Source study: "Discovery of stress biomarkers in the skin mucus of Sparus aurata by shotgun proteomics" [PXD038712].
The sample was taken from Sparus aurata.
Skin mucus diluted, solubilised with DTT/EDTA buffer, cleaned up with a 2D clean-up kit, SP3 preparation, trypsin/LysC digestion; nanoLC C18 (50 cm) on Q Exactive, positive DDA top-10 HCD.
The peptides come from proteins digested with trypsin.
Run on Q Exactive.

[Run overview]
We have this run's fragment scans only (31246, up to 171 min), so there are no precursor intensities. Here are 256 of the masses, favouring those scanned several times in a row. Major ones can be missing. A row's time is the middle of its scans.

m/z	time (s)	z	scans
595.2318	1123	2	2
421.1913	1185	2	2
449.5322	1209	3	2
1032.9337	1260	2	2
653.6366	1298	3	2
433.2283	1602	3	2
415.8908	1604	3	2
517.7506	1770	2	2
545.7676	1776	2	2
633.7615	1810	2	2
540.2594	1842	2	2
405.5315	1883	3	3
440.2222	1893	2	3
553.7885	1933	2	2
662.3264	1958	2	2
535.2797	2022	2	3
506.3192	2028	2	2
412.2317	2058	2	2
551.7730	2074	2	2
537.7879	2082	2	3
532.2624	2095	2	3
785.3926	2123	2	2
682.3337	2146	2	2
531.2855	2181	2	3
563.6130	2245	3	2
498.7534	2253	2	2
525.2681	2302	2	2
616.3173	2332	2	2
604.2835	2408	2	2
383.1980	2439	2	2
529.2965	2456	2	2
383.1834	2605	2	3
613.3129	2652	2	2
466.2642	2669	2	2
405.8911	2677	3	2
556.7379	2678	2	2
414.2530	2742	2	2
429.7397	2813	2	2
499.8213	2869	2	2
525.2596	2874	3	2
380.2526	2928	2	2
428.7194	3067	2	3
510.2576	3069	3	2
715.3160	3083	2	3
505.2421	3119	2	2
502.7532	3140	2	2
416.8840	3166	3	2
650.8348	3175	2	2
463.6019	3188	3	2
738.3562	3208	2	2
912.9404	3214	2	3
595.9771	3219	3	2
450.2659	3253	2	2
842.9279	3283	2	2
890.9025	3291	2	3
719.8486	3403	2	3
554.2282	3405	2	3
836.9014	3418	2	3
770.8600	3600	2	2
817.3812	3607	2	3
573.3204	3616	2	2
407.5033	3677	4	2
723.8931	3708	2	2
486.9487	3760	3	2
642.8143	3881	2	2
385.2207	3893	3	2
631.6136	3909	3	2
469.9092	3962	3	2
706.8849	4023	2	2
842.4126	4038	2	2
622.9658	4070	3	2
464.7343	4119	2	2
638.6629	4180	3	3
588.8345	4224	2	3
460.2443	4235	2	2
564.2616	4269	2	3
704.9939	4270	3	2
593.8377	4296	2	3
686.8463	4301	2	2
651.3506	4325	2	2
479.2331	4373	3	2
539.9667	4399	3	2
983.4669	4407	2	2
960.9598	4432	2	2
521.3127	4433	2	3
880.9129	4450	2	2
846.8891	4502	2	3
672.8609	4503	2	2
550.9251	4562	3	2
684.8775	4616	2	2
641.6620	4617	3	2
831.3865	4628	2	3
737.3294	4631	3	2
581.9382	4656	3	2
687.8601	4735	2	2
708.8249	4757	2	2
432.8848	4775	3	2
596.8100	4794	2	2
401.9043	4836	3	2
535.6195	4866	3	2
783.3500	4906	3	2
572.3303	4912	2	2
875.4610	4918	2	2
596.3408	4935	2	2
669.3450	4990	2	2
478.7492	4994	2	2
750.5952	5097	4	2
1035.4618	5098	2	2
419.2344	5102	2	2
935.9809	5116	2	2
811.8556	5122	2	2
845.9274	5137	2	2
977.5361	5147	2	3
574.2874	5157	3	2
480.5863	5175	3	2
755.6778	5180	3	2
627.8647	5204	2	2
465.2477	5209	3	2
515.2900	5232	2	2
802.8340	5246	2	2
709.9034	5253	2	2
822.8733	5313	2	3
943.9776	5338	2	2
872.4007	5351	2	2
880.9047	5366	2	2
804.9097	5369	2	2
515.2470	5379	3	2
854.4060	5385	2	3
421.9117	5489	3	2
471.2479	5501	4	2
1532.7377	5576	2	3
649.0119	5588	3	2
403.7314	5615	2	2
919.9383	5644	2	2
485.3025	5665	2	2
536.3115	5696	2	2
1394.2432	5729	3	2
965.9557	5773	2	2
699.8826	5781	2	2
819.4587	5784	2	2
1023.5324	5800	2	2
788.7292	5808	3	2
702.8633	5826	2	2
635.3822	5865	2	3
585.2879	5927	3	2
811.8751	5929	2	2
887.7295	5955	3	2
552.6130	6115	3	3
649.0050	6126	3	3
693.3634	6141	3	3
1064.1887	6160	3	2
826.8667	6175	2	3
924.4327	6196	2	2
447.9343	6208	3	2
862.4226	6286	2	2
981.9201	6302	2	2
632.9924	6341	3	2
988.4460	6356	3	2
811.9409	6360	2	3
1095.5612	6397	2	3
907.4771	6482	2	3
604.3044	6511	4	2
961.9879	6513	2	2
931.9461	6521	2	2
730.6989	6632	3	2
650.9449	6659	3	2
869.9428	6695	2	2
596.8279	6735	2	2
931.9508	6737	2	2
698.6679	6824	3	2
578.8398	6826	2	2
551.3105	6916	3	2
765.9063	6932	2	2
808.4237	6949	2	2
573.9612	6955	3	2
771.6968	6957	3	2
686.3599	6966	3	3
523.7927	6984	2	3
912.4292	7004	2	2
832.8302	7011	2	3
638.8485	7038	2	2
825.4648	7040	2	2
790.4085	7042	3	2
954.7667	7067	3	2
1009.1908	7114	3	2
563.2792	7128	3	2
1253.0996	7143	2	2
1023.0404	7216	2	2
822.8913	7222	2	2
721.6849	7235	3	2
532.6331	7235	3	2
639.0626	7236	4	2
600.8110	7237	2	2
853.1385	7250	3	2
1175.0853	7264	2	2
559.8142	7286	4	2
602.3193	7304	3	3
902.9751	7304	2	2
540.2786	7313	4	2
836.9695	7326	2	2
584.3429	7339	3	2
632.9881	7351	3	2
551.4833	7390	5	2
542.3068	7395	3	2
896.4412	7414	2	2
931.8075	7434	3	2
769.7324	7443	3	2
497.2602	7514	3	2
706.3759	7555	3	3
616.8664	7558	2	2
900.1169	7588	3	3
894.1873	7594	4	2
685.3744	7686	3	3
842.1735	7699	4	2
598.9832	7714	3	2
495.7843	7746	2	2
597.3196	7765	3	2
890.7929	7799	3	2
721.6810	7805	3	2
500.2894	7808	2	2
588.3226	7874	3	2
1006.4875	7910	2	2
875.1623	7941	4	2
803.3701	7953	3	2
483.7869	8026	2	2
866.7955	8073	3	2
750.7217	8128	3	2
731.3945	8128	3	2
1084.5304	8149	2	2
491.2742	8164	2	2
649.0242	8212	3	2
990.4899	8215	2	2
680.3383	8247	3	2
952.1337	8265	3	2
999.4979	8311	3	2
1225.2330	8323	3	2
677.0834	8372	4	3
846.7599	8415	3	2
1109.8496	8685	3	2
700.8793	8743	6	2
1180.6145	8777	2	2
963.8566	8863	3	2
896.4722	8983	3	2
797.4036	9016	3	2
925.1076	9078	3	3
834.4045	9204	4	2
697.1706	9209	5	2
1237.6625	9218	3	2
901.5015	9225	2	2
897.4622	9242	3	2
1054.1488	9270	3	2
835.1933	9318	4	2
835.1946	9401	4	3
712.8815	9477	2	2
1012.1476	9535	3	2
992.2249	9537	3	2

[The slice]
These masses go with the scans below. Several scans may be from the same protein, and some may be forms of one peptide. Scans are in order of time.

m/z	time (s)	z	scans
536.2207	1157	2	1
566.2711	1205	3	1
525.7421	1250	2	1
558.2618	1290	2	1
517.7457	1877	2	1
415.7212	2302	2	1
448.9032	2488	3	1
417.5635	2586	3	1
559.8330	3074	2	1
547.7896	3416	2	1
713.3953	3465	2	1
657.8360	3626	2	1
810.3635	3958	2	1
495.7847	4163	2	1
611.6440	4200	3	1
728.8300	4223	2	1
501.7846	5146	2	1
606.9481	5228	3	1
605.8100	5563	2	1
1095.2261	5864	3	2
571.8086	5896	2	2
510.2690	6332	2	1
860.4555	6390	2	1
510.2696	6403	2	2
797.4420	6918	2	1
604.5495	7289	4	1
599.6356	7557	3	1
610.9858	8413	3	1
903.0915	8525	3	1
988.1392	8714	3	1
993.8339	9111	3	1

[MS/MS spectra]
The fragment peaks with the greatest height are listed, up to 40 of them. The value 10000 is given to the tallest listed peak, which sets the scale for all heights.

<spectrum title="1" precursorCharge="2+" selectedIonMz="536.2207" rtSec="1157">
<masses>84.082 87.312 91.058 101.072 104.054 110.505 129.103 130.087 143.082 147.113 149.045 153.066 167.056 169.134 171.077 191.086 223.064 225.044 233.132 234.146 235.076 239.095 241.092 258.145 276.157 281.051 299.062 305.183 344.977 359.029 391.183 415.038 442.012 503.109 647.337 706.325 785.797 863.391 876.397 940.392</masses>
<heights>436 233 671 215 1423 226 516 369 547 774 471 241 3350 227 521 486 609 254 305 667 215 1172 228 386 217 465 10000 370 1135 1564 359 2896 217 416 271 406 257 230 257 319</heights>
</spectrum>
What each peak is: 84.082 imm. K-NH3, 104.054 imm. M, 129.103 y1-H2O, 130.087 y1-NH3, 147.113 y1, 171.077 b2-CH4SO, 235.076 b2, 258.145 y2-H2O, 276.157 y2, 391.183 y3, 706.325 y6
Suggested sequence: M[+15.9949]SMSEVDEK
Confidence: 45%
Next best: MSM[+15.9949]SEVDEK 45%
Protein: AMP deaminase (AMPD3, A0A671TUS2)

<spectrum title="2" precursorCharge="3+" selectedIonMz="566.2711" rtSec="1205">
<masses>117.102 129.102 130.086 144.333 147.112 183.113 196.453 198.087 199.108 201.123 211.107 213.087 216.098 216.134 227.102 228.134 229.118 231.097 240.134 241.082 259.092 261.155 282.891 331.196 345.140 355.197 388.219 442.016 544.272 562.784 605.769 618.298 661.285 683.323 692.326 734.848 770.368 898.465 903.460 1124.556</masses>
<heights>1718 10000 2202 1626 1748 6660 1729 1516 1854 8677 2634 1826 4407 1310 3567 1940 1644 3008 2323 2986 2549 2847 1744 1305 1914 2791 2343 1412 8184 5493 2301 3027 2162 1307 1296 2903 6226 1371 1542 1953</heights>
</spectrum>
What each peak is: 129.102 y1-H2O, 130.086 y1-NH3, 147.112 y1, 198.087 internal SQ-H2O, 199.108 internal EP-CO, 201.123 a2, 211.107 b2-H2O, 216.098 internal SQ, 227.102 internal EP, 229.118 b2, 261.155 y2, 345.140 internal SQE, 355.197 internal PEK, 544.272 y5, 562.784 y10^2, 618.298 y11-H2O^2, 734.848 y13^2, 770.368 y7, 898.465 y8, 1124.556 y10
Suggested sequence: EVSQEPEKPEPGENK
Confidence: 99%
Protein: Protein FAM83H-like (fam83ha, A0A671XJY7)

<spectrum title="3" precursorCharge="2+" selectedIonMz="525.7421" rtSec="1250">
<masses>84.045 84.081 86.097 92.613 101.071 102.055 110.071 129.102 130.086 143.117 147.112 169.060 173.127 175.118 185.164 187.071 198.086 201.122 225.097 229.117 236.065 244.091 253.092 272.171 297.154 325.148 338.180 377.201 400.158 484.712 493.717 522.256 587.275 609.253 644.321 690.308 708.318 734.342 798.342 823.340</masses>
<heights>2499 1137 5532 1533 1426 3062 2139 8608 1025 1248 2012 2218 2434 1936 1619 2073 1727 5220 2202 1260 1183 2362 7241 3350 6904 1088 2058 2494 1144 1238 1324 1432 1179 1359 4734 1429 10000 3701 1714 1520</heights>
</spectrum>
What each peak is: 84.045 imm. E-H2O, 84.081 imm. K-NH3, 102.055 a1, 129.102 y1-H2O, 130.086 y1-NH3, 147.112 y1, 169.060 b2-H2O, 187.071 b2, 244.091 b3, 325.148 b4-H2O, 522.256 y4, 644.321 y6-CH4SO, 690.308 y6-H2O, 708.318 y6
Suggested sequence: EGGVGEEM[+15.9949]VK
Confidence: 99%
Protein: Rapunzel 5 (rpz5, A0A671W2N1)

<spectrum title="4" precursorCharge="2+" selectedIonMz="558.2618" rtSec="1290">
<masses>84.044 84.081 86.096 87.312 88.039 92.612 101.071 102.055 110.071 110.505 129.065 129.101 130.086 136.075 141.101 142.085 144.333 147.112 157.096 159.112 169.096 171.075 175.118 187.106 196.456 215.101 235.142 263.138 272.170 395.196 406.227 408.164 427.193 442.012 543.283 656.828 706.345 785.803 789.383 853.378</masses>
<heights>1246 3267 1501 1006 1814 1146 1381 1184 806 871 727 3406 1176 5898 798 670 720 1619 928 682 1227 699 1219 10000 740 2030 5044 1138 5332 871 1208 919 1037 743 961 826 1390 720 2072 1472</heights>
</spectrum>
What each peak is: 84.081 imm. K-NH3, 110.071 imm. H, 129.101 y1-H2O, 130.086 y1-NH3, 136.075 imm. Y, 147.112 y1, 235.142 a2, 263.138 b2, 395.196 y7-CH4SO^2, 406.227 y4, 427.193 y7^2, 543.283 y5, 706.345 y6, 789.383 y7-CH4SO, 853.378 y7
Suggested sequence: YVM[+15.9949]YHGTTK
Confidence: 99%
Protein: Grass carp reovirus (GCRV)-induced gene 2i (A0A671XFE0)

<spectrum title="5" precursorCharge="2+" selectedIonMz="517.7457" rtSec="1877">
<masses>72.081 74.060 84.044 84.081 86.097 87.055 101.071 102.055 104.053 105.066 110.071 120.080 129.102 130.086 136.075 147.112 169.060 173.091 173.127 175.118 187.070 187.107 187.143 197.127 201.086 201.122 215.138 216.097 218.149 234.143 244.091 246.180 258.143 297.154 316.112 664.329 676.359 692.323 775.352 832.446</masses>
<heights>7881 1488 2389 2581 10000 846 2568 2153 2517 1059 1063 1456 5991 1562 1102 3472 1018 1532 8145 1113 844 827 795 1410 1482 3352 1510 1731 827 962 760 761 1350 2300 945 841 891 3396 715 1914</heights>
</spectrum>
Against scan 3, the neutral mass is about 15.99 Da lighter. The peaks in common include scan 3's b2, b3 and y1. Shifted by that mass: that scan's y6 to 692.323.
What each peak is: 72.081 imm. V, 84.044 imm. E-H2O, 84.081 imm. K-NH3, 102.055 a1, 104.053 imm. M, 129.102 y1-H2O, 130.086 y1-NH3, 147.112 y1, 169.060 b2-H2O, 187.070 b2, 216.097 a3, 244.091 b3, 246.180 y2, 316.112 internal GEE, 692.323 y6
Suggested sequence: EGGVGEEMVK
Confidence: 99%
Protein: Rapunzel 5 (rpz5, A0A671W2N1)

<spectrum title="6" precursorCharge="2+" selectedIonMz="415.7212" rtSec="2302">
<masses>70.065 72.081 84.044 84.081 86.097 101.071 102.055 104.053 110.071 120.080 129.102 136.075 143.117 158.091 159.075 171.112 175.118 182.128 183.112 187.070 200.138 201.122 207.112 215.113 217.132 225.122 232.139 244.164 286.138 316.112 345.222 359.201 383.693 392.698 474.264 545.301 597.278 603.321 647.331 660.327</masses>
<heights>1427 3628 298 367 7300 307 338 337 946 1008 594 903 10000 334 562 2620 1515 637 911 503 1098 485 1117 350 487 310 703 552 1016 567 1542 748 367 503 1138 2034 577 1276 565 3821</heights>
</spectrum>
What each peak is: 84.044 imm. E-H2O, 86.097 imm. L/I, 102.055 imm. E, 143.117 a2, 158.091 y1-NH3, 159.075 internal DA-CO, 171.112 b2, 175.118 y1, 187.070 internal DA, 215.113 y2-NH3, 232.139 y2, 286.138 b3, 316.112 internal DAE, 345.222 y3, 474.264 y4, 545.301 y5, 660.327 y6
Suggested sequence: GLDAELGR
Confidence: 99%
Protein: B30.2/SPRY domain-containing protein (A0A671Y345)

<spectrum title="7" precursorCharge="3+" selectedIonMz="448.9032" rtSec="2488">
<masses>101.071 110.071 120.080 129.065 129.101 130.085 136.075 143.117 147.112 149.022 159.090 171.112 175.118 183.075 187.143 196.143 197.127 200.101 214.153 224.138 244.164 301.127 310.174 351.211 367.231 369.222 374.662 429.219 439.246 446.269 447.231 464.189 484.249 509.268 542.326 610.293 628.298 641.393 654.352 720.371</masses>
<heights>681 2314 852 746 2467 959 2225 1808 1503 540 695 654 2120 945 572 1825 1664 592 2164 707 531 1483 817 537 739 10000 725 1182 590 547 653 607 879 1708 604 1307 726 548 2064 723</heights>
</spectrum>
What each peak is: 110.071 imm. H, 129.101 y1-H2O, 130.085 y1-NH3, 136.075 imm. Y, 147.112 y1, 310.174 y2, 447.231 y3, 464.189 internal YHY, 509.268 b9-H2O^2, 610.293 y4
Suggested sequence: KYTGATIYHYK
Confidence: 90%
Protein: B30.2/SPRY domain-containing protein (A0A671Y345)

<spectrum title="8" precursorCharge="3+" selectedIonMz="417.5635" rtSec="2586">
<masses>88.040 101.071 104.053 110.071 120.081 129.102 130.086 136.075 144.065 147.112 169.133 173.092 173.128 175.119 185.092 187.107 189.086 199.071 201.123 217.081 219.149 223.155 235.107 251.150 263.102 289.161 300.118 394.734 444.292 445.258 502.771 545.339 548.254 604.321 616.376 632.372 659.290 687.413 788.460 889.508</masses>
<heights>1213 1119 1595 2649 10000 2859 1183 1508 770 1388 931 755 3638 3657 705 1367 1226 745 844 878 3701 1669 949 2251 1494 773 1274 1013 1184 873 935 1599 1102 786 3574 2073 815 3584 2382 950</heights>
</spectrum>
What each peak is: 88.040 imm. D, 120.081 imm. F, 173.092 internal TA, 175.119 y1, 189.086 internal DT-CO, 199.071 internal DT-H2O, 217.081 internal DT, 219.149 a2, 235.107 internal FD-CO, 263.102 internal FD, 394.734 y7^2, 445.258 y8^2, 502.771 y9^2, 545.339 y4, 616.376 y5, 687.413 y6, 788.460 y7, 889.508 y8
Suggested sequence: VFDTTAAELKR
Confidence: 99%
Protein: B30.2/SPRY domain-containing protein (A0A671Y345)

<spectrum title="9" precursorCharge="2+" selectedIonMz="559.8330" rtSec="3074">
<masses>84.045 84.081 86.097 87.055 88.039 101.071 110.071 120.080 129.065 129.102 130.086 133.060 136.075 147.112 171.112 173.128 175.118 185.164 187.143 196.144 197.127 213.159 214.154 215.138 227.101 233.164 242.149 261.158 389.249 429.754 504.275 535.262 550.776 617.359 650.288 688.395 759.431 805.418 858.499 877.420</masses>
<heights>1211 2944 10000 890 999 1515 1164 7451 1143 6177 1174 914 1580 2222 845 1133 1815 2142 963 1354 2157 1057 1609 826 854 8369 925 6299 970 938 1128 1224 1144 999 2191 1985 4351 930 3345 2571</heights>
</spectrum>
What each peak is: 84.081 imm. K-NH3, 86.097 imm. L/I, 87.055 imm. N, 88.039 imm. D, 120.080 imm. F, 129.102 y1-H2O, 130.086 y1-NH3, 147.112 y1, 171.112 internal VA, 185.164 internal LV-CO, 213.159 internal LV, 233.164 a2, 242.149 internal VAA, 261.158 b2, 389.249 y3, 429.754 y8^2, 504.275 y4, 617.359 y5, 688.395 y6, 759.431 y7, 858.499 y8
Suggested sequence: FLVAAIDNKK
Confidence: 99%
Protein: B30.2/SPRY domain-containing protein (A0A671Y345)

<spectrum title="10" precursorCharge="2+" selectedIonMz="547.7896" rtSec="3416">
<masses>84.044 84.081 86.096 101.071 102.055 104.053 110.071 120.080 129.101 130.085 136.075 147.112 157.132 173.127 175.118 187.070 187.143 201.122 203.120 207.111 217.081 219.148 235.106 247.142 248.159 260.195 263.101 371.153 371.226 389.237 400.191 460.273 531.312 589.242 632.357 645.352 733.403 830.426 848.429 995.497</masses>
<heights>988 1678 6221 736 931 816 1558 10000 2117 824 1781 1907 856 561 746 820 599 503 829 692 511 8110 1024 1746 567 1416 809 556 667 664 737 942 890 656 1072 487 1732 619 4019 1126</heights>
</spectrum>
Relative to scan 8, this peptide measures about 156.10 Da lighter. Shifted by that mass: scan 8's y4 to 389.237 (y3 here), y5 to 460.273 (y4 here), y6 to 531.312 (y5 here), y7 to 632.357 (y6 here), y8 to 733.403 (y7 here).
What each peak is: 84.044 imm. E-H2O, 84.081 imm. K-NH3, 86.096 imm. L/I, 102.055 imm. E, 120.080 imm. F, 129.101 y1-H2O, 130.085 y1-NH3, 147.112 y1, 217.081 internal DT, 219.148 a2, 235.106 internal FD-CO, 247.142 b2, 260.195 y2, 263.101 internal FD, 371.226 y3-H2O, 389.237 y3, 460.273 y4, 531.312 y5, 632.357 y6, 733.403 y7, 830.426 y8-H2O, 848.429 y8, 995.497 y9
Suggested sequence: VFDTTAAELK
Confidence: 99%
Protein: B30.2/SPRY domain-containing protein (A0A671Y345)

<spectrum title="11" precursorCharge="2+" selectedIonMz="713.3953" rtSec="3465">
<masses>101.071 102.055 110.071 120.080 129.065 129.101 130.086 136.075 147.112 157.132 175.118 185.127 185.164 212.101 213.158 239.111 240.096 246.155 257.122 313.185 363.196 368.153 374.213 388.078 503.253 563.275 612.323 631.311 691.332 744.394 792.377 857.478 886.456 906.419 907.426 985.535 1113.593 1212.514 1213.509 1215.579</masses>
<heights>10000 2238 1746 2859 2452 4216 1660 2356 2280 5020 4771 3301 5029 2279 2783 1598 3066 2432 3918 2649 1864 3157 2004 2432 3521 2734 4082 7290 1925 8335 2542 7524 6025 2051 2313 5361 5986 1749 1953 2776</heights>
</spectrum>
What each peak is: 101.071 imm. Q, 102.055 imm. E, 157.132 a2, 175.118 y1, 185.127 b2, 246.155 y2, 257.122 internal QQ, 313.185 b3, 374.213 y3, 503.253 y4, 612.323 y10-H2O^2, 631.311 y5, 744.394 y6, 857.478 y7, 985.535 y8, 1113.593 y9
Suggested sequence: ALQQQLLQEQAR
Confidence: 99%
Protein: Desmoplakin b (LOC115591463, A0A671W820)

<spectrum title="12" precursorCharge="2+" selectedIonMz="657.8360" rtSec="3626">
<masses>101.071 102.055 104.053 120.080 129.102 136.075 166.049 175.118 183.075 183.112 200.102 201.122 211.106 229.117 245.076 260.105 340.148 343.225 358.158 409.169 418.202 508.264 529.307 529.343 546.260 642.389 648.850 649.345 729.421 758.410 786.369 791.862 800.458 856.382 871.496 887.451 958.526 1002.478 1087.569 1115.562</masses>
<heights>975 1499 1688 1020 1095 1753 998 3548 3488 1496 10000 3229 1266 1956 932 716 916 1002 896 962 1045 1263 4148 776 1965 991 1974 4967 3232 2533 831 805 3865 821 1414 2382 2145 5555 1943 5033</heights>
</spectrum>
What each peak is: 101.071 imm. Q, 102.055 imm. E, 175.118 y1, 183.075 b2-NH3, 200.102 b2, 201.122 internal ID-CO, 229.117 internal ID, 245.076 internal DE, 340.148 internal IDE-H2O, 358.158 internal IDE, 418.202 y3, 546.260 y4, 758.410 y6, 887.451 y7, 1002.478 y8, 1115.562 y9
Suggested sequence: AQIDEVLQNER
Confidence: 99%
Protein: Coiled-coil domain containing 124 (CCDC124, A0A671UEC0)

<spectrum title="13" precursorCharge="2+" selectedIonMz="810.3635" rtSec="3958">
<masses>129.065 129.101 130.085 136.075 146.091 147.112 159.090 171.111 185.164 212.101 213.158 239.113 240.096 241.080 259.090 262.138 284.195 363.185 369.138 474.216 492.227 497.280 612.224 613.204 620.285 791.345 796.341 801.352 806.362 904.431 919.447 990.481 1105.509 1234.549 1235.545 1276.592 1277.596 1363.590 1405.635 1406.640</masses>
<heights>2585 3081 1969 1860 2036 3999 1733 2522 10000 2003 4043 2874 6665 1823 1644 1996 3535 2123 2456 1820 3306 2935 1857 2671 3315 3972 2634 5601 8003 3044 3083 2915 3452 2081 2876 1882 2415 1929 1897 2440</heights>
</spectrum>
What each peak is: 129.101 y1-H2O, 130.085 y1-NH3, 147.112 y1, 159.090 imm. W, 239.113 b2-H2O, 240.096 b2-NH3, 241.080 internal EE-H2O, 259.090 internal EE, 262.138 y2, 363.185 y3, 369.138 b3-NH3, 474.216 y4-H2O, 492.227 y4, 612.224 b5-H2O, 613.204 b5-NH3, 620.285 y5, 796.341 b7-H2O, 801.352 parent-H2O^2, 806.362 y6, 919.447 y7, 990.481 y8, 1105.509 y9, 1234.549 y10, 1235.545 y10 isotope, 1363.590 y11
Suggested sequence: QQEEDALWQETDK
Confidence: 99%
Protein: Coiled-coil domain containing 124 (CCDC124, A0A671UEC0)

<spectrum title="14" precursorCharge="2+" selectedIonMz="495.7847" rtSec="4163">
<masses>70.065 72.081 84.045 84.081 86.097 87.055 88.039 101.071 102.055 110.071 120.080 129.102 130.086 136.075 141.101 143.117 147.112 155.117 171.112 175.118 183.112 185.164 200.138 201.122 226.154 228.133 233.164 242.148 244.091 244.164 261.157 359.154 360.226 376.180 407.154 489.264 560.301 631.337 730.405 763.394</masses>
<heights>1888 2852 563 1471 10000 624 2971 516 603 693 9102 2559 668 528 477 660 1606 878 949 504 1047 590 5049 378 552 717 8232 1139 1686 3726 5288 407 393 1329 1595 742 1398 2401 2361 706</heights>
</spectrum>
Relative to scan 9, this peptide measures about 128.10 Da lighter. Shared peaks include that scan's b2 and y1. Shifted by that mass: that scan's y4 to 376.180 (y3 here), y5 to 489.264 (y4 here), y6 to 560.301 (y5 here), y7 to 631.337 (y6 here).
What each peak is: 72.081 imm. V, 84.081 imm. K-NH3, 86.097 imm. L/I, 87.055 imm. N, 88.039 imm. D, 120.080 imm. F, 129.102 y1-H2O, 130.086 y1-NH3, 143.117 internal VA-CO, 147.112 y1, 171.112 internal VA, 233.164 a2, 242.148 internal VAA, 261.157 b2, 359.154 y3-NH3, 360.226 b3, 376.180 y3, 489.264 y4, 560.301 y5, 631.337 y6, 730.405 b7
Suggested sequence: FLVAAIDNK
Confidence: 99%
Protein: B30.2/SPRY domain-containing protein (A0A671Y345)

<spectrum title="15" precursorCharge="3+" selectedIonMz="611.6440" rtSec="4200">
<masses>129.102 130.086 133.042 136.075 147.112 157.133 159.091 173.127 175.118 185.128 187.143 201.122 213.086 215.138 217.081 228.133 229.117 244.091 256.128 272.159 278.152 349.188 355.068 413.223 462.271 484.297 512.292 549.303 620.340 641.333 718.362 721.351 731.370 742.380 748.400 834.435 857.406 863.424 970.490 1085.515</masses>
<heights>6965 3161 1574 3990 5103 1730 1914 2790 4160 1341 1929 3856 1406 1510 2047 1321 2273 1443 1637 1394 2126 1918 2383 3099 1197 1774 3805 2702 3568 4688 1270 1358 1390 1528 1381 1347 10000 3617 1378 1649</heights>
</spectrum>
What each peak is: 129.102 y1-H2O, 130.086 y1-NH3, 147.112 y1, 157.133 internal LA-CO, 173.127 internal SL-CO, 185.128 internal LA, 201.122 internal SL, 217.081 internal TD, 228.133 internal QV, 229.117 internal VE, 244.091 internal DQ, 272.159 internal ASL, 278.152 y2, 349.188 y3, 413.223 b3, 462.271 y4, 484.297 a4, 512.292 b4, 549.303 y5, 620.340 y6, 641.333 b5, 731.370 y7-NH3, 742.380 b6, 748.400 y7, 857.406 b7, 863.424 y8, 970.490 b8, 1085.515 b9
Suggested sequence: RQQVETDLDQASLAMK
Confidence: 99%
Protein: Desmoplakin b (LOC115591463, A0A671W820)

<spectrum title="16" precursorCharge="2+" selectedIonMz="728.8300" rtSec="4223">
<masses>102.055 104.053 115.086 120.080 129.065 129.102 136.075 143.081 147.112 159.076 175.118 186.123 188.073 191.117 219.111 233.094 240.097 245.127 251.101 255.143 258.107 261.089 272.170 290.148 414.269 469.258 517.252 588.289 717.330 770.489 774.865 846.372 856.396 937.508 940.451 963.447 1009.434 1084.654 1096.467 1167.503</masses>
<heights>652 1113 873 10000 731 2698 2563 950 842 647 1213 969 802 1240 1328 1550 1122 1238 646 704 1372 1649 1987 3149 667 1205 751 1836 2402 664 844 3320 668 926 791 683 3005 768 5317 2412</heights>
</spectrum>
What each peak is: 102.055 imm. E, 104.053 imm. M, 115.086 a2, 120.080 imm. F, 136.075 imm. Y, 143.081 b2, 159.076 internal AS, 175.118 y1, 191.117 internal AF-CO, 219.111 internal AF, 251.101 internal SY, 255.143 y2-NH3, 272.170 y2, 290.148 b3, 517.252 y4, 588.289 y5, 717.330 y6, 846.372 y7, 1009.434 y8, 1096.467 y9, 1167.503 y10
Suggested sequence: AAFASYEEANMPR
Confidence: 99%
Protein: Coiled-coil domain containing 124 (CCDC124, A0A671UEC0)

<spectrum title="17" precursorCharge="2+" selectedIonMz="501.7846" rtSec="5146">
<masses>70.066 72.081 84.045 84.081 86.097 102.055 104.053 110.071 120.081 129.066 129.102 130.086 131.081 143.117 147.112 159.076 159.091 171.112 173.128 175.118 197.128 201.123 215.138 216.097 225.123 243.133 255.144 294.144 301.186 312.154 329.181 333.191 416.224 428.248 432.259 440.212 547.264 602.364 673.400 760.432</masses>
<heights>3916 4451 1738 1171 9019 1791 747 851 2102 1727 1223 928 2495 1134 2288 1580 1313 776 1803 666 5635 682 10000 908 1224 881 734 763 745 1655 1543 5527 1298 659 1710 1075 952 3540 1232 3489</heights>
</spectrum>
What each peak is: 72.081 imm. V, 84.045 imm. E-H2O, 84.081 imm. K-NH3, 86.097 imm. L/I, 102.055 a1, 129.066 internal AG, 129.102 y1-H2O, 130.086 y1-NH3, 131.081 internal SA-CO, 143.117 internal GL-CO, 147.112 y1, 159.076 internal SA, 159.091 imm. W, 171.112 internal GL, 173.128 internal IS-CO, 201.123 internal IS, 215.138 a2, 216.097 internal SAG, 225.123 b2-H2O, 243.133 b2, 312.154 b3-H2O, 329.181 internal ISAG, 333.191 y2, 432.259 y3, 440.212 b5-H2O, 602.364 y5, 673.400 y6, 760.432 y7
Suggested sequence: EISAGLVWK
Confidence: 99%
Protein: B30.2/SPRY domain-containing protein (A0A671Y345)

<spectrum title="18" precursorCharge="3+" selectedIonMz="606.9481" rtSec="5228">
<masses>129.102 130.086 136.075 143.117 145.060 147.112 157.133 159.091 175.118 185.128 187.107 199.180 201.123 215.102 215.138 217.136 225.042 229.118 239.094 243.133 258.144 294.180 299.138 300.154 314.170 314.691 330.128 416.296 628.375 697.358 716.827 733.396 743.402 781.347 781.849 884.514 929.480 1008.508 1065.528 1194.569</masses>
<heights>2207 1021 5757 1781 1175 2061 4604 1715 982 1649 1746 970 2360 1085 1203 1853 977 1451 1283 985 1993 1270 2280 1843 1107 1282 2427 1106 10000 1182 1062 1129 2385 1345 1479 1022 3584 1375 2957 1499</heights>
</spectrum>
What each peak is: 129.102 y1-H2O, 130.086 y1-NH3, 145.060 b2, 147.112 y1, 159.091 imm. W, 258.144 b3, 314.691 y5^2, 416.296 y3, 628.375 y5, 716.827 y11^2, 743.402 y6, 781.347 y12^2, 781.849 y12^2 isotope, 929.480 y7
Suggested sequence: SGLEEDC[+57.0215]VWDPDRIK
Confidence: 99%
Protein: a variant or close relative of Grass carp reovirus (GCRV)-induced gene 2i (A0A671XFE0)
Likely also present: AIDVDIEGPDVNIEGHK (3+, m/z 607.64): 185.128 b2, 300.154 b3, 697.358 y6, 1008.508 y9, 1065.528 y10, 1194.569 y11

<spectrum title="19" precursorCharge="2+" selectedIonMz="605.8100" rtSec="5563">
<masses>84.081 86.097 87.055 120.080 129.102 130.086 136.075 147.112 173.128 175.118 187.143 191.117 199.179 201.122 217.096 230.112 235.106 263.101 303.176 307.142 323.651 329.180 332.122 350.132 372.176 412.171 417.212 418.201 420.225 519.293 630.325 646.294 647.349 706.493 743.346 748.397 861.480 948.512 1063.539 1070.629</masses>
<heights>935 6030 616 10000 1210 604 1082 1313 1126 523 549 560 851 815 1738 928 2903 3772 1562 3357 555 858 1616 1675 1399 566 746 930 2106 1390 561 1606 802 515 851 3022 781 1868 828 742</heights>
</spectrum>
What each peak is: 84.081 imm. K-NH3, 86.097 imm. L/I, 120.080 imm. F, 129.102 y1-H2O, 130.086 y1-NH3, 147.112 y1, 173.128 internal SL-CO, 201.122 internal SL, 230.112 internal TQ, 235.106 a2, 263.101 b2, 307.142 y2, 329.180 internal TQV, 332.122 b3-H2O, 350.132 b3, 420.225 y3, 519.293 y4, 630.325 y5-NH3, 647.349 y5, 748.397 y6, 861.480 y7, 948.512 y8, 1063.539 y9
Suggested sequence: FDSLTQVLC[+57.0215]K
Confidence: 99%
Protein: B30.2/SPRY domain-containing protein (A0A671Y345)

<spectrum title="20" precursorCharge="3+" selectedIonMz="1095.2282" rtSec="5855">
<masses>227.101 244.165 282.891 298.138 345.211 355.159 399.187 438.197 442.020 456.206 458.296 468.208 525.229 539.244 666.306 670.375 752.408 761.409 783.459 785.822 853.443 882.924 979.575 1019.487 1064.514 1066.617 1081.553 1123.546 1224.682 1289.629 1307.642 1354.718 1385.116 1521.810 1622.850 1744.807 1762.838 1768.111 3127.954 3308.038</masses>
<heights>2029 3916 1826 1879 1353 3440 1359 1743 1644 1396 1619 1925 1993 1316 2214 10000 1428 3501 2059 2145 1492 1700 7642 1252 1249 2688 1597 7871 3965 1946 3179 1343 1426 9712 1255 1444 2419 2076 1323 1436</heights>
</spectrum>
What each peak is: 227.101 internal PE, 244.165 y2, 298.138 internal PAE, 345.211 y3, 355.159 internal PEQ, 399.187 internal TPAE, 456.206 internal PEQT, 458.296 y4, 468.208 internal PSPAD, 539.244 internal PSPEQ, 670.375 y6, 752.408 y15-H2O^2, 761.409 y15^2, 783.459 y7, 979.575 y9, 1066.617 y10, 1123.546 b11, 1224.682 y12, 1289.629 b13-H2O, 1307.642 b13, 1521.810 y15, 1622.850 y16, 1762.838 b17
Suggested sequence: ESIKPTPSPADPSPEQTPAETGSPVIPDLTPK
Confidence: 90%
Protein: Protein FAM83H-like (fam83ha, A0A671XJY7)

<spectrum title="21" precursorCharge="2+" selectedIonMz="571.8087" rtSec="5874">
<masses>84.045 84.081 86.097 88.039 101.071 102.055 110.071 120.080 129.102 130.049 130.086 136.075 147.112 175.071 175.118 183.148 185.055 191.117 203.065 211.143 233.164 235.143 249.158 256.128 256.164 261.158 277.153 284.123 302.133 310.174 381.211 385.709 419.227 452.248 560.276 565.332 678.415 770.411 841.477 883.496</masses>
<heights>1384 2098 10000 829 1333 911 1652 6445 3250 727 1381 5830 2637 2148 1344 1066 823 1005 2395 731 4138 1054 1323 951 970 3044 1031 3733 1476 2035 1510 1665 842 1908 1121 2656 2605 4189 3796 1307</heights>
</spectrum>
What each peak is: 84.081 imm. K-NH3, 86.097 imm. L/I, 88.039 a1, 129.102 y1-H2O, 130.086 y1-NH3, 136.075 imm. Y, 147.112 y1, 175.071 a2, 185.055 b2-H2O, 203.065 b2, 249.158 internal YI-CO, 256.164 internal LAA, 277.153 internal YI, 284.123 b3-H2O, 302.133 b3, 310.174 y2, 381.211 y3, 419.227 internal LAAY, 452.248 y4, 565.332 y5, 678.415 y6, 841.477 y7
Suggested sequence: DSVYILAAYK
Confidence: 99%
Protein: B30.2/SPRY domain-containing protein (A0A671Y345)

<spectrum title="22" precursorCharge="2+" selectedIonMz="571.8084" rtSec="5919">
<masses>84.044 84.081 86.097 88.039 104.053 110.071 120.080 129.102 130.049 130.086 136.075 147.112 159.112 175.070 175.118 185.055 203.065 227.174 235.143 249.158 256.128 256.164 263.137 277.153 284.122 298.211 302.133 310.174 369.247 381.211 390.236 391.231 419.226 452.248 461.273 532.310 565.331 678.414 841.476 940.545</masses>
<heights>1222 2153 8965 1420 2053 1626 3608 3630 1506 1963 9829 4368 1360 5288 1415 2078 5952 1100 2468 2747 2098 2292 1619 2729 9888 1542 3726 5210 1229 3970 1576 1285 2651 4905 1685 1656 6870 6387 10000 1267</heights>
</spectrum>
Same precursor as scan 21. Shared peaks include scan 21's b3, y1, y2, y3, y4, y5, y6 and y7.
What each peak is: 84.081 imm. K-NH3, 86.097 imm. L/I, 88.039 a1, 129.102 y1-H2O, 130.086 y1-NH3, 136.075 imm. Y, 147.112 y1, 175.070 a2, 185.055 b2-H2O, 203.065 b2, 227.174 internal IL, 235.143 internal VY-CO, 249.158 internal YI-CO, 256.164 internal LAA, 263.137 internal VY, 277.153 internal YI, 284.122 b3-H2O, 298.211 internal ILA, 302.133 b3, 310.174 y2, 369.247 internal ILAA, 381.211 y3, 390.236 internal YIL, 419.226 internal LAAY, 452.248 y4, 461.273 internal YILA, 565.331 y5, 678.414 y6, 841.476 y7, 940.545 y8
Suggested sequence: DSVYILAAYK
Confidence: 99%
Protein: B30.2/SPRY domain-containing protein (A0A671Y345)

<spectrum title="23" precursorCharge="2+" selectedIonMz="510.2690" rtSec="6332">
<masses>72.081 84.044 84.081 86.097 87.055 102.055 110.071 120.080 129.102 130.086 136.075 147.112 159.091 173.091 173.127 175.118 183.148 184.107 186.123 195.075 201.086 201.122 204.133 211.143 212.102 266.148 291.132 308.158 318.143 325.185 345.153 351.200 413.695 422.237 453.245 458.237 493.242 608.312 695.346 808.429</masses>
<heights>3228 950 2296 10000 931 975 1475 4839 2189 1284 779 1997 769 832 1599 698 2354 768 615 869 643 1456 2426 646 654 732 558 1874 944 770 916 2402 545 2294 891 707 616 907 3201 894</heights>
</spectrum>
What each peak is: 84.081 imm. K-NH3, 86.097 imm. L/I, 87.055 a1, 120.080 imm. F, 129.102 y1-H2O, 130.086 y1-NH3, 147.112 y1, 159.091 imm. W, 173.127 internal IS-CO, 183.148 internal PI-CO, 184.107 a2, 186.123 y2-H2O, 195.075 b2-NH3, 201.122 internal IS, 204.133 y2, 211.143 internal PI, 212.102 b2, 308.158 b3-NH3, 325.185 b3, 345.153 internal SWA, 351.200 y3, 422.237 y4, 453.245 y8^2, 458.237 internal ISWA, 608.312 y5, 695.346 y6, 808.429 y7
Suggested sequence: NPISWAFGK
Confidence: 99%
Protein: B30.2/SPRY domain-containing protein (A0A671Y345)

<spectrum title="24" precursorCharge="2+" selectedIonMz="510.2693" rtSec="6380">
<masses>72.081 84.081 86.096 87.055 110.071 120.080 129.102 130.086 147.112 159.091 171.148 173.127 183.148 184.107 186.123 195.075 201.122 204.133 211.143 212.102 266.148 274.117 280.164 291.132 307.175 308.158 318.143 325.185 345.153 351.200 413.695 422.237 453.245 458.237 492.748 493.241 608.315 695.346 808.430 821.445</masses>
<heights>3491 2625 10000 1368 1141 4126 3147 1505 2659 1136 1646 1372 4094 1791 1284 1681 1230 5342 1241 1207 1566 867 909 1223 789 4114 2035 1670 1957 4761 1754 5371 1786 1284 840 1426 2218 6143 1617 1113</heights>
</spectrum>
Same precursor as scan 23. Recurring here: scan 23's y1, y2, y3, y4, y5, y6, y7 and y8^2.
What each peak is: 84.081 imm. K-NH3, 86.096 imm. L/I, 87.055 a1, 120.080 imm. F, 129.102 y1-H2O, 130.086 y1-NH3, 147.112 y1, 159.091 imm. W, 173.127 internal IS-CO, 183.148 internal PI-CO, 184.107 a2, 186.123 y2-H2O, 195.075 b2-NH3, 201.122 internal IS, 204.133 y2, 211.143 internal PI, 212.102 b2, 274.117 internal SW, 307.175 b3-H2O, 308.158 b3-NH3, 325.185 b3, 345.153 internal SWA, 351.200 y3, 422.237 y4, 453.245 y8^2, 458.237 internal ISWA, 608.315 y5, 695.346 y6, 808.430 y7
Suggested sequence: NPISWAFGK
Confidence: 99%
Protein: B30.2/SPRY domain-containing protein (A0A671Y345)

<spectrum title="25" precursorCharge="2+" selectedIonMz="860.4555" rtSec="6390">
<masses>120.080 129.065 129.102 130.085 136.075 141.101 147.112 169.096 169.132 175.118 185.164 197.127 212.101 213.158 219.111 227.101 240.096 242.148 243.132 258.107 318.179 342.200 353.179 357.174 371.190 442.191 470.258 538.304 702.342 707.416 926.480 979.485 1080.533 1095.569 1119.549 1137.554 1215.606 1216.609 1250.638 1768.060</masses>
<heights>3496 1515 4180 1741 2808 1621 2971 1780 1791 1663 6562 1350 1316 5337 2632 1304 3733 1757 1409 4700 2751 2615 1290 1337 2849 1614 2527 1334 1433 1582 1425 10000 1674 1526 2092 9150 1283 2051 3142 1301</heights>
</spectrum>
What each peak is: 120.080 imm. F, 129.102 y1-H2O, 130.085 y1-NH3, 147.112 y1, 185.164 a2, 213.158 b2, 240.096 internal EQ-H2O, 242.148 internal QL, 243.132 internal IE, 258.107 internal EQ, 342.200 b3, 353.179 internal IEQ-H2O, 371.190 internal IEQ, 442.191 internal PSQE, 470.258 b4, 538.304 y4, 702.342 internal PSQEFL, 979.485 y8, 1080.533 y9, 1119.549 y10-H2O, 1137.554 y10, 1250.638 y11
Suggested sequence: VIEQLGTPSQEFLMK
Confidence: 99%
Protein: Stress-activated protein kinase JNK (MAPK8, A0A671YDI0)

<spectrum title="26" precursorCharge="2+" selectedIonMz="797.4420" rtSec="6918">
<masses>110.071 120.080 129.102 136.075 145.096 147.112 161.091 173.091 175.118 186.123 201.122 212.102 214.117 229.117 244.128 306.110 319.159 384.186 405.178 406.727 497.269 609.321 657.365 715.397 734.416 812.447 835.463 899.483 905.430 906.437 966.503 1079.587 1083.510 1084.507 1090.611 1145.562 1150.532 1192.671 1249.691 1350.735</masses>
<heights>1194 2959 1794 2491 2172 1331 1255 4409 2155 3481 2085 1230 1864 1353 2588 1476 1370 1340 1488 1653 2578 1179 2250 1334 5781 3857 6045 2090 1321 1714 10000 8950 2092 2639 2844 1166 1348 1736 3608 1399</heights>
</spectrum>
What each peak is: 136.075 imm. Y, 145.096 a2, 173.091 b2, 175.118 y1, 201.122 internal VT, 244.128 b3, 384.186 b5-H2O, 497.269 b6-H2O, 734.416 y6, 835.463 y7, 966.503 y8, 1079.587 y9, 1192.671 y10, 1249.691 y11, 1350.735 y12
Suggested sequence: TAATGLLMTPYVVTR
Confidence: 90%
Protein: Stress-activated protein kinase JNK (MAPK8, A0A671YDI0)

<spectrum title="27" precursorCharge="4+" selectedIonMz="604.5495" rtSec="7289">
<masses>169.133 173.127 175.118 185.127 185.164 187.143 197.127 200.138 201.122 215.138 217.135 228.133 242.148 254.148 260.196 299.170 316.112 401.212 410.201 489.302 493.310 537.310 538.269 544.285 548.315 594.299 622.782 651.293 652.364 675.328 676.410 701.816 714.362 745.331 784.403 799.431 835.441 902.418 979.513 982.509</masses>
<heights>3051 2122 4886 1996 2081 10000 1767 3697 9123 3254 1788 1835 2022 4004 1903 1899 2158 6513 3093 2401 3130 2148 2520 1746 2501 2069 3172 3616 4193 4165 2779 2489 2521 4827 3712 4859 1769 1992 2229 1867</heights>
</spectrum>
What each peak is: 175.118 y1, 187.143 a2, 197.127 b2-H2O, 215.138 b2, 316.112 internal EDA, 401.212 y3, 538.269 y4, 622.782 y10^2, 651.293 y11^2, 675.328 y5, 701.816 y12^2, 714.362 b7, 745.331 y13^2
Suggested sequence: TIEDAIAVLSTGPEDLDHHPER
Confidence: 90%
Protein: Coiled-coil domain containing 124 (CCDC124, A0A671UEC0)

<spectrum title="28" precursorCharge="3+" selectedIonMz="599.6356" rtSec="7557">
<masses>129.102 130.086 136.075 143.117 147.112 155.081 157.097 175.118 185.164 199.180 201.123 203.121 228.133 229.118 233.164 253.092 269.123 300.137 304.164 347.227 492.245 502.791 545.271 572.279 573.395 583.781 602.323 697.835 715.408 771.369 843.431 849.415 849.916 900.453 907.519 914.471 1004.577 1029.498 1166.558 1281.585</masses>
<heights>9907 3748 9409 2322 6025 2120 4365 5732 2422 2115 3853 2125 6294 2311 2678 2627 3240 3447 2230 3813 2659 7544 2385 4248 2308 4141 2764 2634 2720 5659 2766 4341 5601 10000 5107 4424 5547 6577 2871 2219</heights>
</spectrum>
What each peak is: 129.102 a2, 136.075 imm. Y, 157.097 b2, 175.118 y1, 201.123 internal LS, 229.118 internal LD, 253.092 internal DH, 304.164 internal GVF, 572.279 y4, 583.781 y10^2, 697.835 y12^2, 771.369 y13^2, 843.431 y7, 849.415 y15^2, 849.916 y15^2 isotope, 900.453 y8, 1029.498 y9, 1166.558 y10, 1281.585 y11
Suggested sequence: VGVFLDHEGGTLSFYR
Confidence: 99%
Protein: B30.2/SPRY domain-containing protein (A0A671Y345)

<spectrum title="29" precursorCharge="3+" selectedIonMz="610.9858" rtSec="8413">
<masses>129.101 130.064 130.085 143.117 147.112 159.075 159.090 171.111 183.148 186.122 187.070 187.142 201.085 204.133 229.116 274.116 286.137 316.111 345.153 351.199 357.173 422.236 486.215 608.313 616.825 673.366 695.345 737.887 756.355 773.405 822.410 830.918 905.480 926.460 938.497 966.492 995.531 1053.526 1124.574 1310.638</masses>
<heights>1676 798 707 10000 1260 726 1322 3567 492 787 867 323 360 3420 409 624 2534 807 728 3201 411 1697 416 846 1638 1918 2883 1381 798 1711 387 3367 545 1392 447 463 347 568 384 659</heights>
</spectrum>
Relative to scan 24, this peptide measures about 811.41 Da heavier. Shared peaks include that scan's y1, y2, y3, y4, y5 and y6.
What each peak is: 129.101 y1-H2O, 130.085 y1-NH3, 143.117 a2, 147.112 y1, 159.075 internal DA-CO, 159.090 imm. W, 171.111 b2, 186.122 y2-H2O, 187.070 internal DA, 201.085 internal AE, 204.133 y2, 229.116 internal LD, 274.116 internal SW, 286.137 b3, 316.111 internal DAE, 345.153 internal SWA, 351.199 y3, 357.173 b4, 422.236 y4, 486.215 b5, 608.313 y5, 616.825 y11^2, 673.366 y12^2, 695.345 y6, 737.887 y13^2, 773.405 y14^2, 822.410 y15-NH3^2, 830.918 y15^2, 905.480 y8, 926.460 b9
Suggested sequence: GLDAELGRNPISWAFGK
Confidence: 99%
Protein: B30.2/SPRY domain-containing protein (A0A671Y345)

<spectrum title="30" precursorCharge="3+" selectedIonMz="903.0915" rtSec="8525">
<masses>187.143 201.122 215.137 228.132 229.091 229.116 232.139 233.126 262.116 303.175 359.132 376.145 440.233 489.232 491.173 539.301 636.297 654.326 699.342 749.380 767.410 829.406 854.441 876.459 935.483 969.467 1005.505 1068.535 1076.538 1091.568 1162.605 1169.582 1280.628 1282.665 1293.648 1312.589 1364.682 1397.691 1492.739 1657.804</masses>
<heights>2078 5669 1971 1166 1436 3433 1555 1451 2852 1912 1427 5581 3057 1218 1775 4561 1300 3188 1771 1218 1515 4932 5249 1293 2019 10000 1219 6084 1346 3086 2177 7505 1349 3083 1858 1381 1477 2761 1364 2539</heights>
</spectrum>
What each peak is: 187.143 internal LT-CO, 201.122 a2, 215.137 internal LT, 228.132 internal NL, 229.091 internal NN, 229.116 b2, 232.139 y2, 262.116 internal FN, 303.175 y3, 376.145 internal DPY, 440.233 y4, 489.232 internal PYDL, 491.173 internal DPYD, 539.301 y5, 654.326 y6, 699.342 y13^2, 767.410 y7, 829.406 y15^2, 854.441 y8, 969.467 y9, 1068.535 y10, 1169.582 y11, 1282.665 y12, 1397.691 y13, 1657.804 y15
Suggested sequence: EVFNNLSMDPYDLTVDSLDVHAGR
Confidence: 99%
Protein: AMP deaminase (AMPD3, A0A671TUS2)

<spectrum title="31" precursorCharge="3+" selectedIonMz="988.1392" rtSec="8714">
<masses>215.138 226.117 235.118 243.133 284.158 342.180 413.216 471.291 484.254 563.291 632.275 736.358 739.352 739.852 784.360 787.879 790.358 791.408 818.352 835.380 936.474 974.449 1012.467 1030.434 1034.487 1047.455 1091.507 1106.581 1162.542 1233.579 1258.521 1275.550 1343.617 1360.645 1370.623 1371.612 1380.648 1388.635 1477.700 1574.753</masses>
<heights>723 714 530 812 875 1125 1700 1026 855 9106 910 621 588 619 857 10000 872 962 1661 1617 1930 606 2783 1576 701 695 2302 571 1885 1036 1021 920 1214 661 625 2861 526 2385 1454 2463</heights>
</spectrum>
What each peak is: 226.117 internal QP, 235.118 internal PH, 342.180 internal PPF, 413.216 internal PPFA, 484.254 internal PPFAA, 563.291 y5, 632.275 b6-NH3, 739.352 y15^2, 739.852 y15^2 isotope, 787.879 y16^2, 791.408 y7, 818.352 b7-NH3, 835.380 b7, 1030.434 b9-NH3, 1034.487 y10, 1047.455 b9, 1091.507 y11, 1162.542 y12, 1233.579 y13, 1258.521 b11-NH3, 1275.550 b11, 1360.645 a12, 1370.623 b12-H2O, 1371.612 b12-NH3, 1380.648 y14, 1388.635 b12, 1477.700 y15, 1574.753 y16
Suggested sequence: QGTQPHWPDPMIPPFAAGGADLDPFGSR
Confidence: 90%
Protein: Proteasome inhibitor PI31 subunit (psmf1, A0A671WCL8)

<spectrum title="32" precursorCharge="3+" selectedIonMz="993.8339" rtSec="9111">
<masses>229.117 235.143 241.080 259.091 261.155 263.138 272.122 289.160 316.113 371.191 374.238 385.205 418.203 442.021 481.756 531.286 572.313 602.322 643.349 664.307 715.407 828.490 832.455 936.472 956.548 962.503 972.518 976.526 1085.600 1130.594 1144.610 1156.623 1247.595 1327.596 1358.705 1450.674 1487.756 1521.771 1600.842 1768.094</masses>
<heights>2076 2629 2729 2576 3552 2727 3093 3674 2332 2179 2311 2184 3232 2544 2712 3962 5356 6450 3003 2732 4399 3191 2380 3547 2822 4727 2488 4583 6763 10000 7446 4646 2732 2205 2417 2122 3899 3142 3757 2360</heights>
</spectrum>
What each peak is: no ion series assigned
Suggested sequence: no reliable match

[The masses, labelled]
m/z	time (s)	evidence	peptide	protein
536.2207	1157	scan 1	M[+15.9949]SMSEVDEK (site uncertain)	AMPD3
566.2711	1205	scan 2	EVSQEPEKPEPGENK	fam83ha
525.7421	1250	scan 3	EGGVGEEM[+15.9949]VK	rpz5
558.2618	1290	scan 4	YVM[+15.9949]YHGTTK	Grass carp reovirus (GCRV)-induced gene 2i (A0A671XFE0)
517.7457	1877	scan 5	EGGVGEEMVK	rpz5
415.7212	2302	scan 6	GLDAELGR	B30.2/SPRY domain-containing protein (A0A671Y345)
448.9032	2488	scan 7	KYTGATIYHYK	B30.2/SPRY domain-containing protein (A0A671Y345)
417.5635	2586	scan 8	VFDTTAAELKR	B30.2/SPRY domain-containing protein (A0A671Y345)
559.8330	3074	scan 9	FLVAAIDNKK	B30.2/SPRY domain-containing protein (A0A671Y345)
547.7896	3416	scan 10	VFDTTAAELK	B30.2/SPRY domain-containing protein (A0A671Y345)
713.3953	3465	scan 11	ALQQQLLQEQAR	Desmoplakin b (A0A671W820)
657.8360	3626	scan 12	AQIDEVLQNER	CCDC124
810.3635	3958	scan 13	QQEEDALWQETDK	CCDC124
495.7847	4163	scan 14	FLVAAIDNK	B30.2/SPRY domain-containing protein (A0A671Y345)
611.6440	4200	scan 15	RQQVETDLDQASLAMK	Desmoplakin b (A0A671W820)
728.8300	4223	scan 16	AAFASYEEANMPR	CCDC124
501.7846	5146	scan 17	EISAGLVWK	B30.2/SPRY domain-containing protein (A0A671Y345)
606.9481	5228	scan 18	SGLEEDC[+57.0215]VWDPDRIK	a variant or close relative of Grass carp reovirus (GCRV)-induced gene 2i (A0A671XFE0)
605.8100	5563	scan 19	FDSLTQVLC[+57.0215]K	B30.2/SPRY domain-containing protein (A0A671Y345)
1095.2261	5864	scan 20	ESIKPTPSPADPSPEQTPAETGSPVIPDLTPK	fam83ha
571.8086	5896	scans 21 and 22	DSVYILAAYK	B30.2/SPRY domain-containing protein (A0A671Y345)
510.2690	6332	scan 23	NPISWAFGK	B30.2/SPRY domain-containing protein (A0A671Y345)
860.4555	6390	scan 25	VIEQLGTPSQEFLMK	MAPK8
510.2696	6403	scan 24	NPISWAFGK	B30.2/SPRY domain-containing protein (A0A671Y345)
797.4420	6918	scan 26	TAATGLLMTPYVVTR	MAPK8
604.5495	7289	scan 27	TIEDAIAVLSTGPEDLDHHPER	CCDC124
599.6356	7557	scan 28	VGVFLDHEGGTLSFYR	B30.2/SPRY domain-containing protein (A0A671Y345)
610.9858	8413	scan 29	GLDAELGRNPISWAFGK	B30.2/SPRY domain-containing protein (A0A671Y345)
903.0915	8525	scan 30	EVFNNLSMDPYDLTVDSLDVHAGR	AMPD3
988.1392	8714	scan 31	QGTQPHWPDPMIPPFAAGGADLDPFGSR	psmf1
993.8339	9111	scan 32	unlabelled	-

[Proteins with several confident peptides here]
- Scans 1 and 30: 2 peptides of AMP deaminase (AMPD3, A0A671TUS2). These scans cover residues 24-32 and 363-386 of its 782 residues.
- Scans 2 and 20: 2 peptides of Protein FAM83H-like (fam83ha, A0A671XJY7). These scans cover residues 1232-1263 and 1393-1407 of its 1568 residues.
- Scans 4 and 18: 2 peptides of Grass carp reovirus (GCRV)-induced gene 2i (A0A671XFE0) or of its close relatives.
- Scans 6, 7, 8, 9, 10, 14, 17, 19, 21, 22, 23, 24, 28 and 29: 12 peptides of B30.2/SPRY domain-containing protein (A0A671Y345). These scans cover residues 249-268, 453-472, 540-549, 568-577, 585-601 and 629-644 of its 683 residues.
- Scans 11 and 15: 2 peptides of Desmoplakin b (LOC115591463, A0A671W820). These scans cover residues 1277-1292 and 1349-1360 of its 2365 residues.
- Scans 12, 13, 16 and 27: 4 peptides of Coiled-coil domain containing 124 (CCDC124, A0A671UEC0). These scans cover residues 32-44, 98-108, 146-167 and 171-183 of its 222 residues.
- Scans 25 and 26: 2 peptides of Stress-activated protein kinase JNK (MAPK8, A0A671YDI0). These scans cover residues 227-241 and 289-303 of its 432 residues.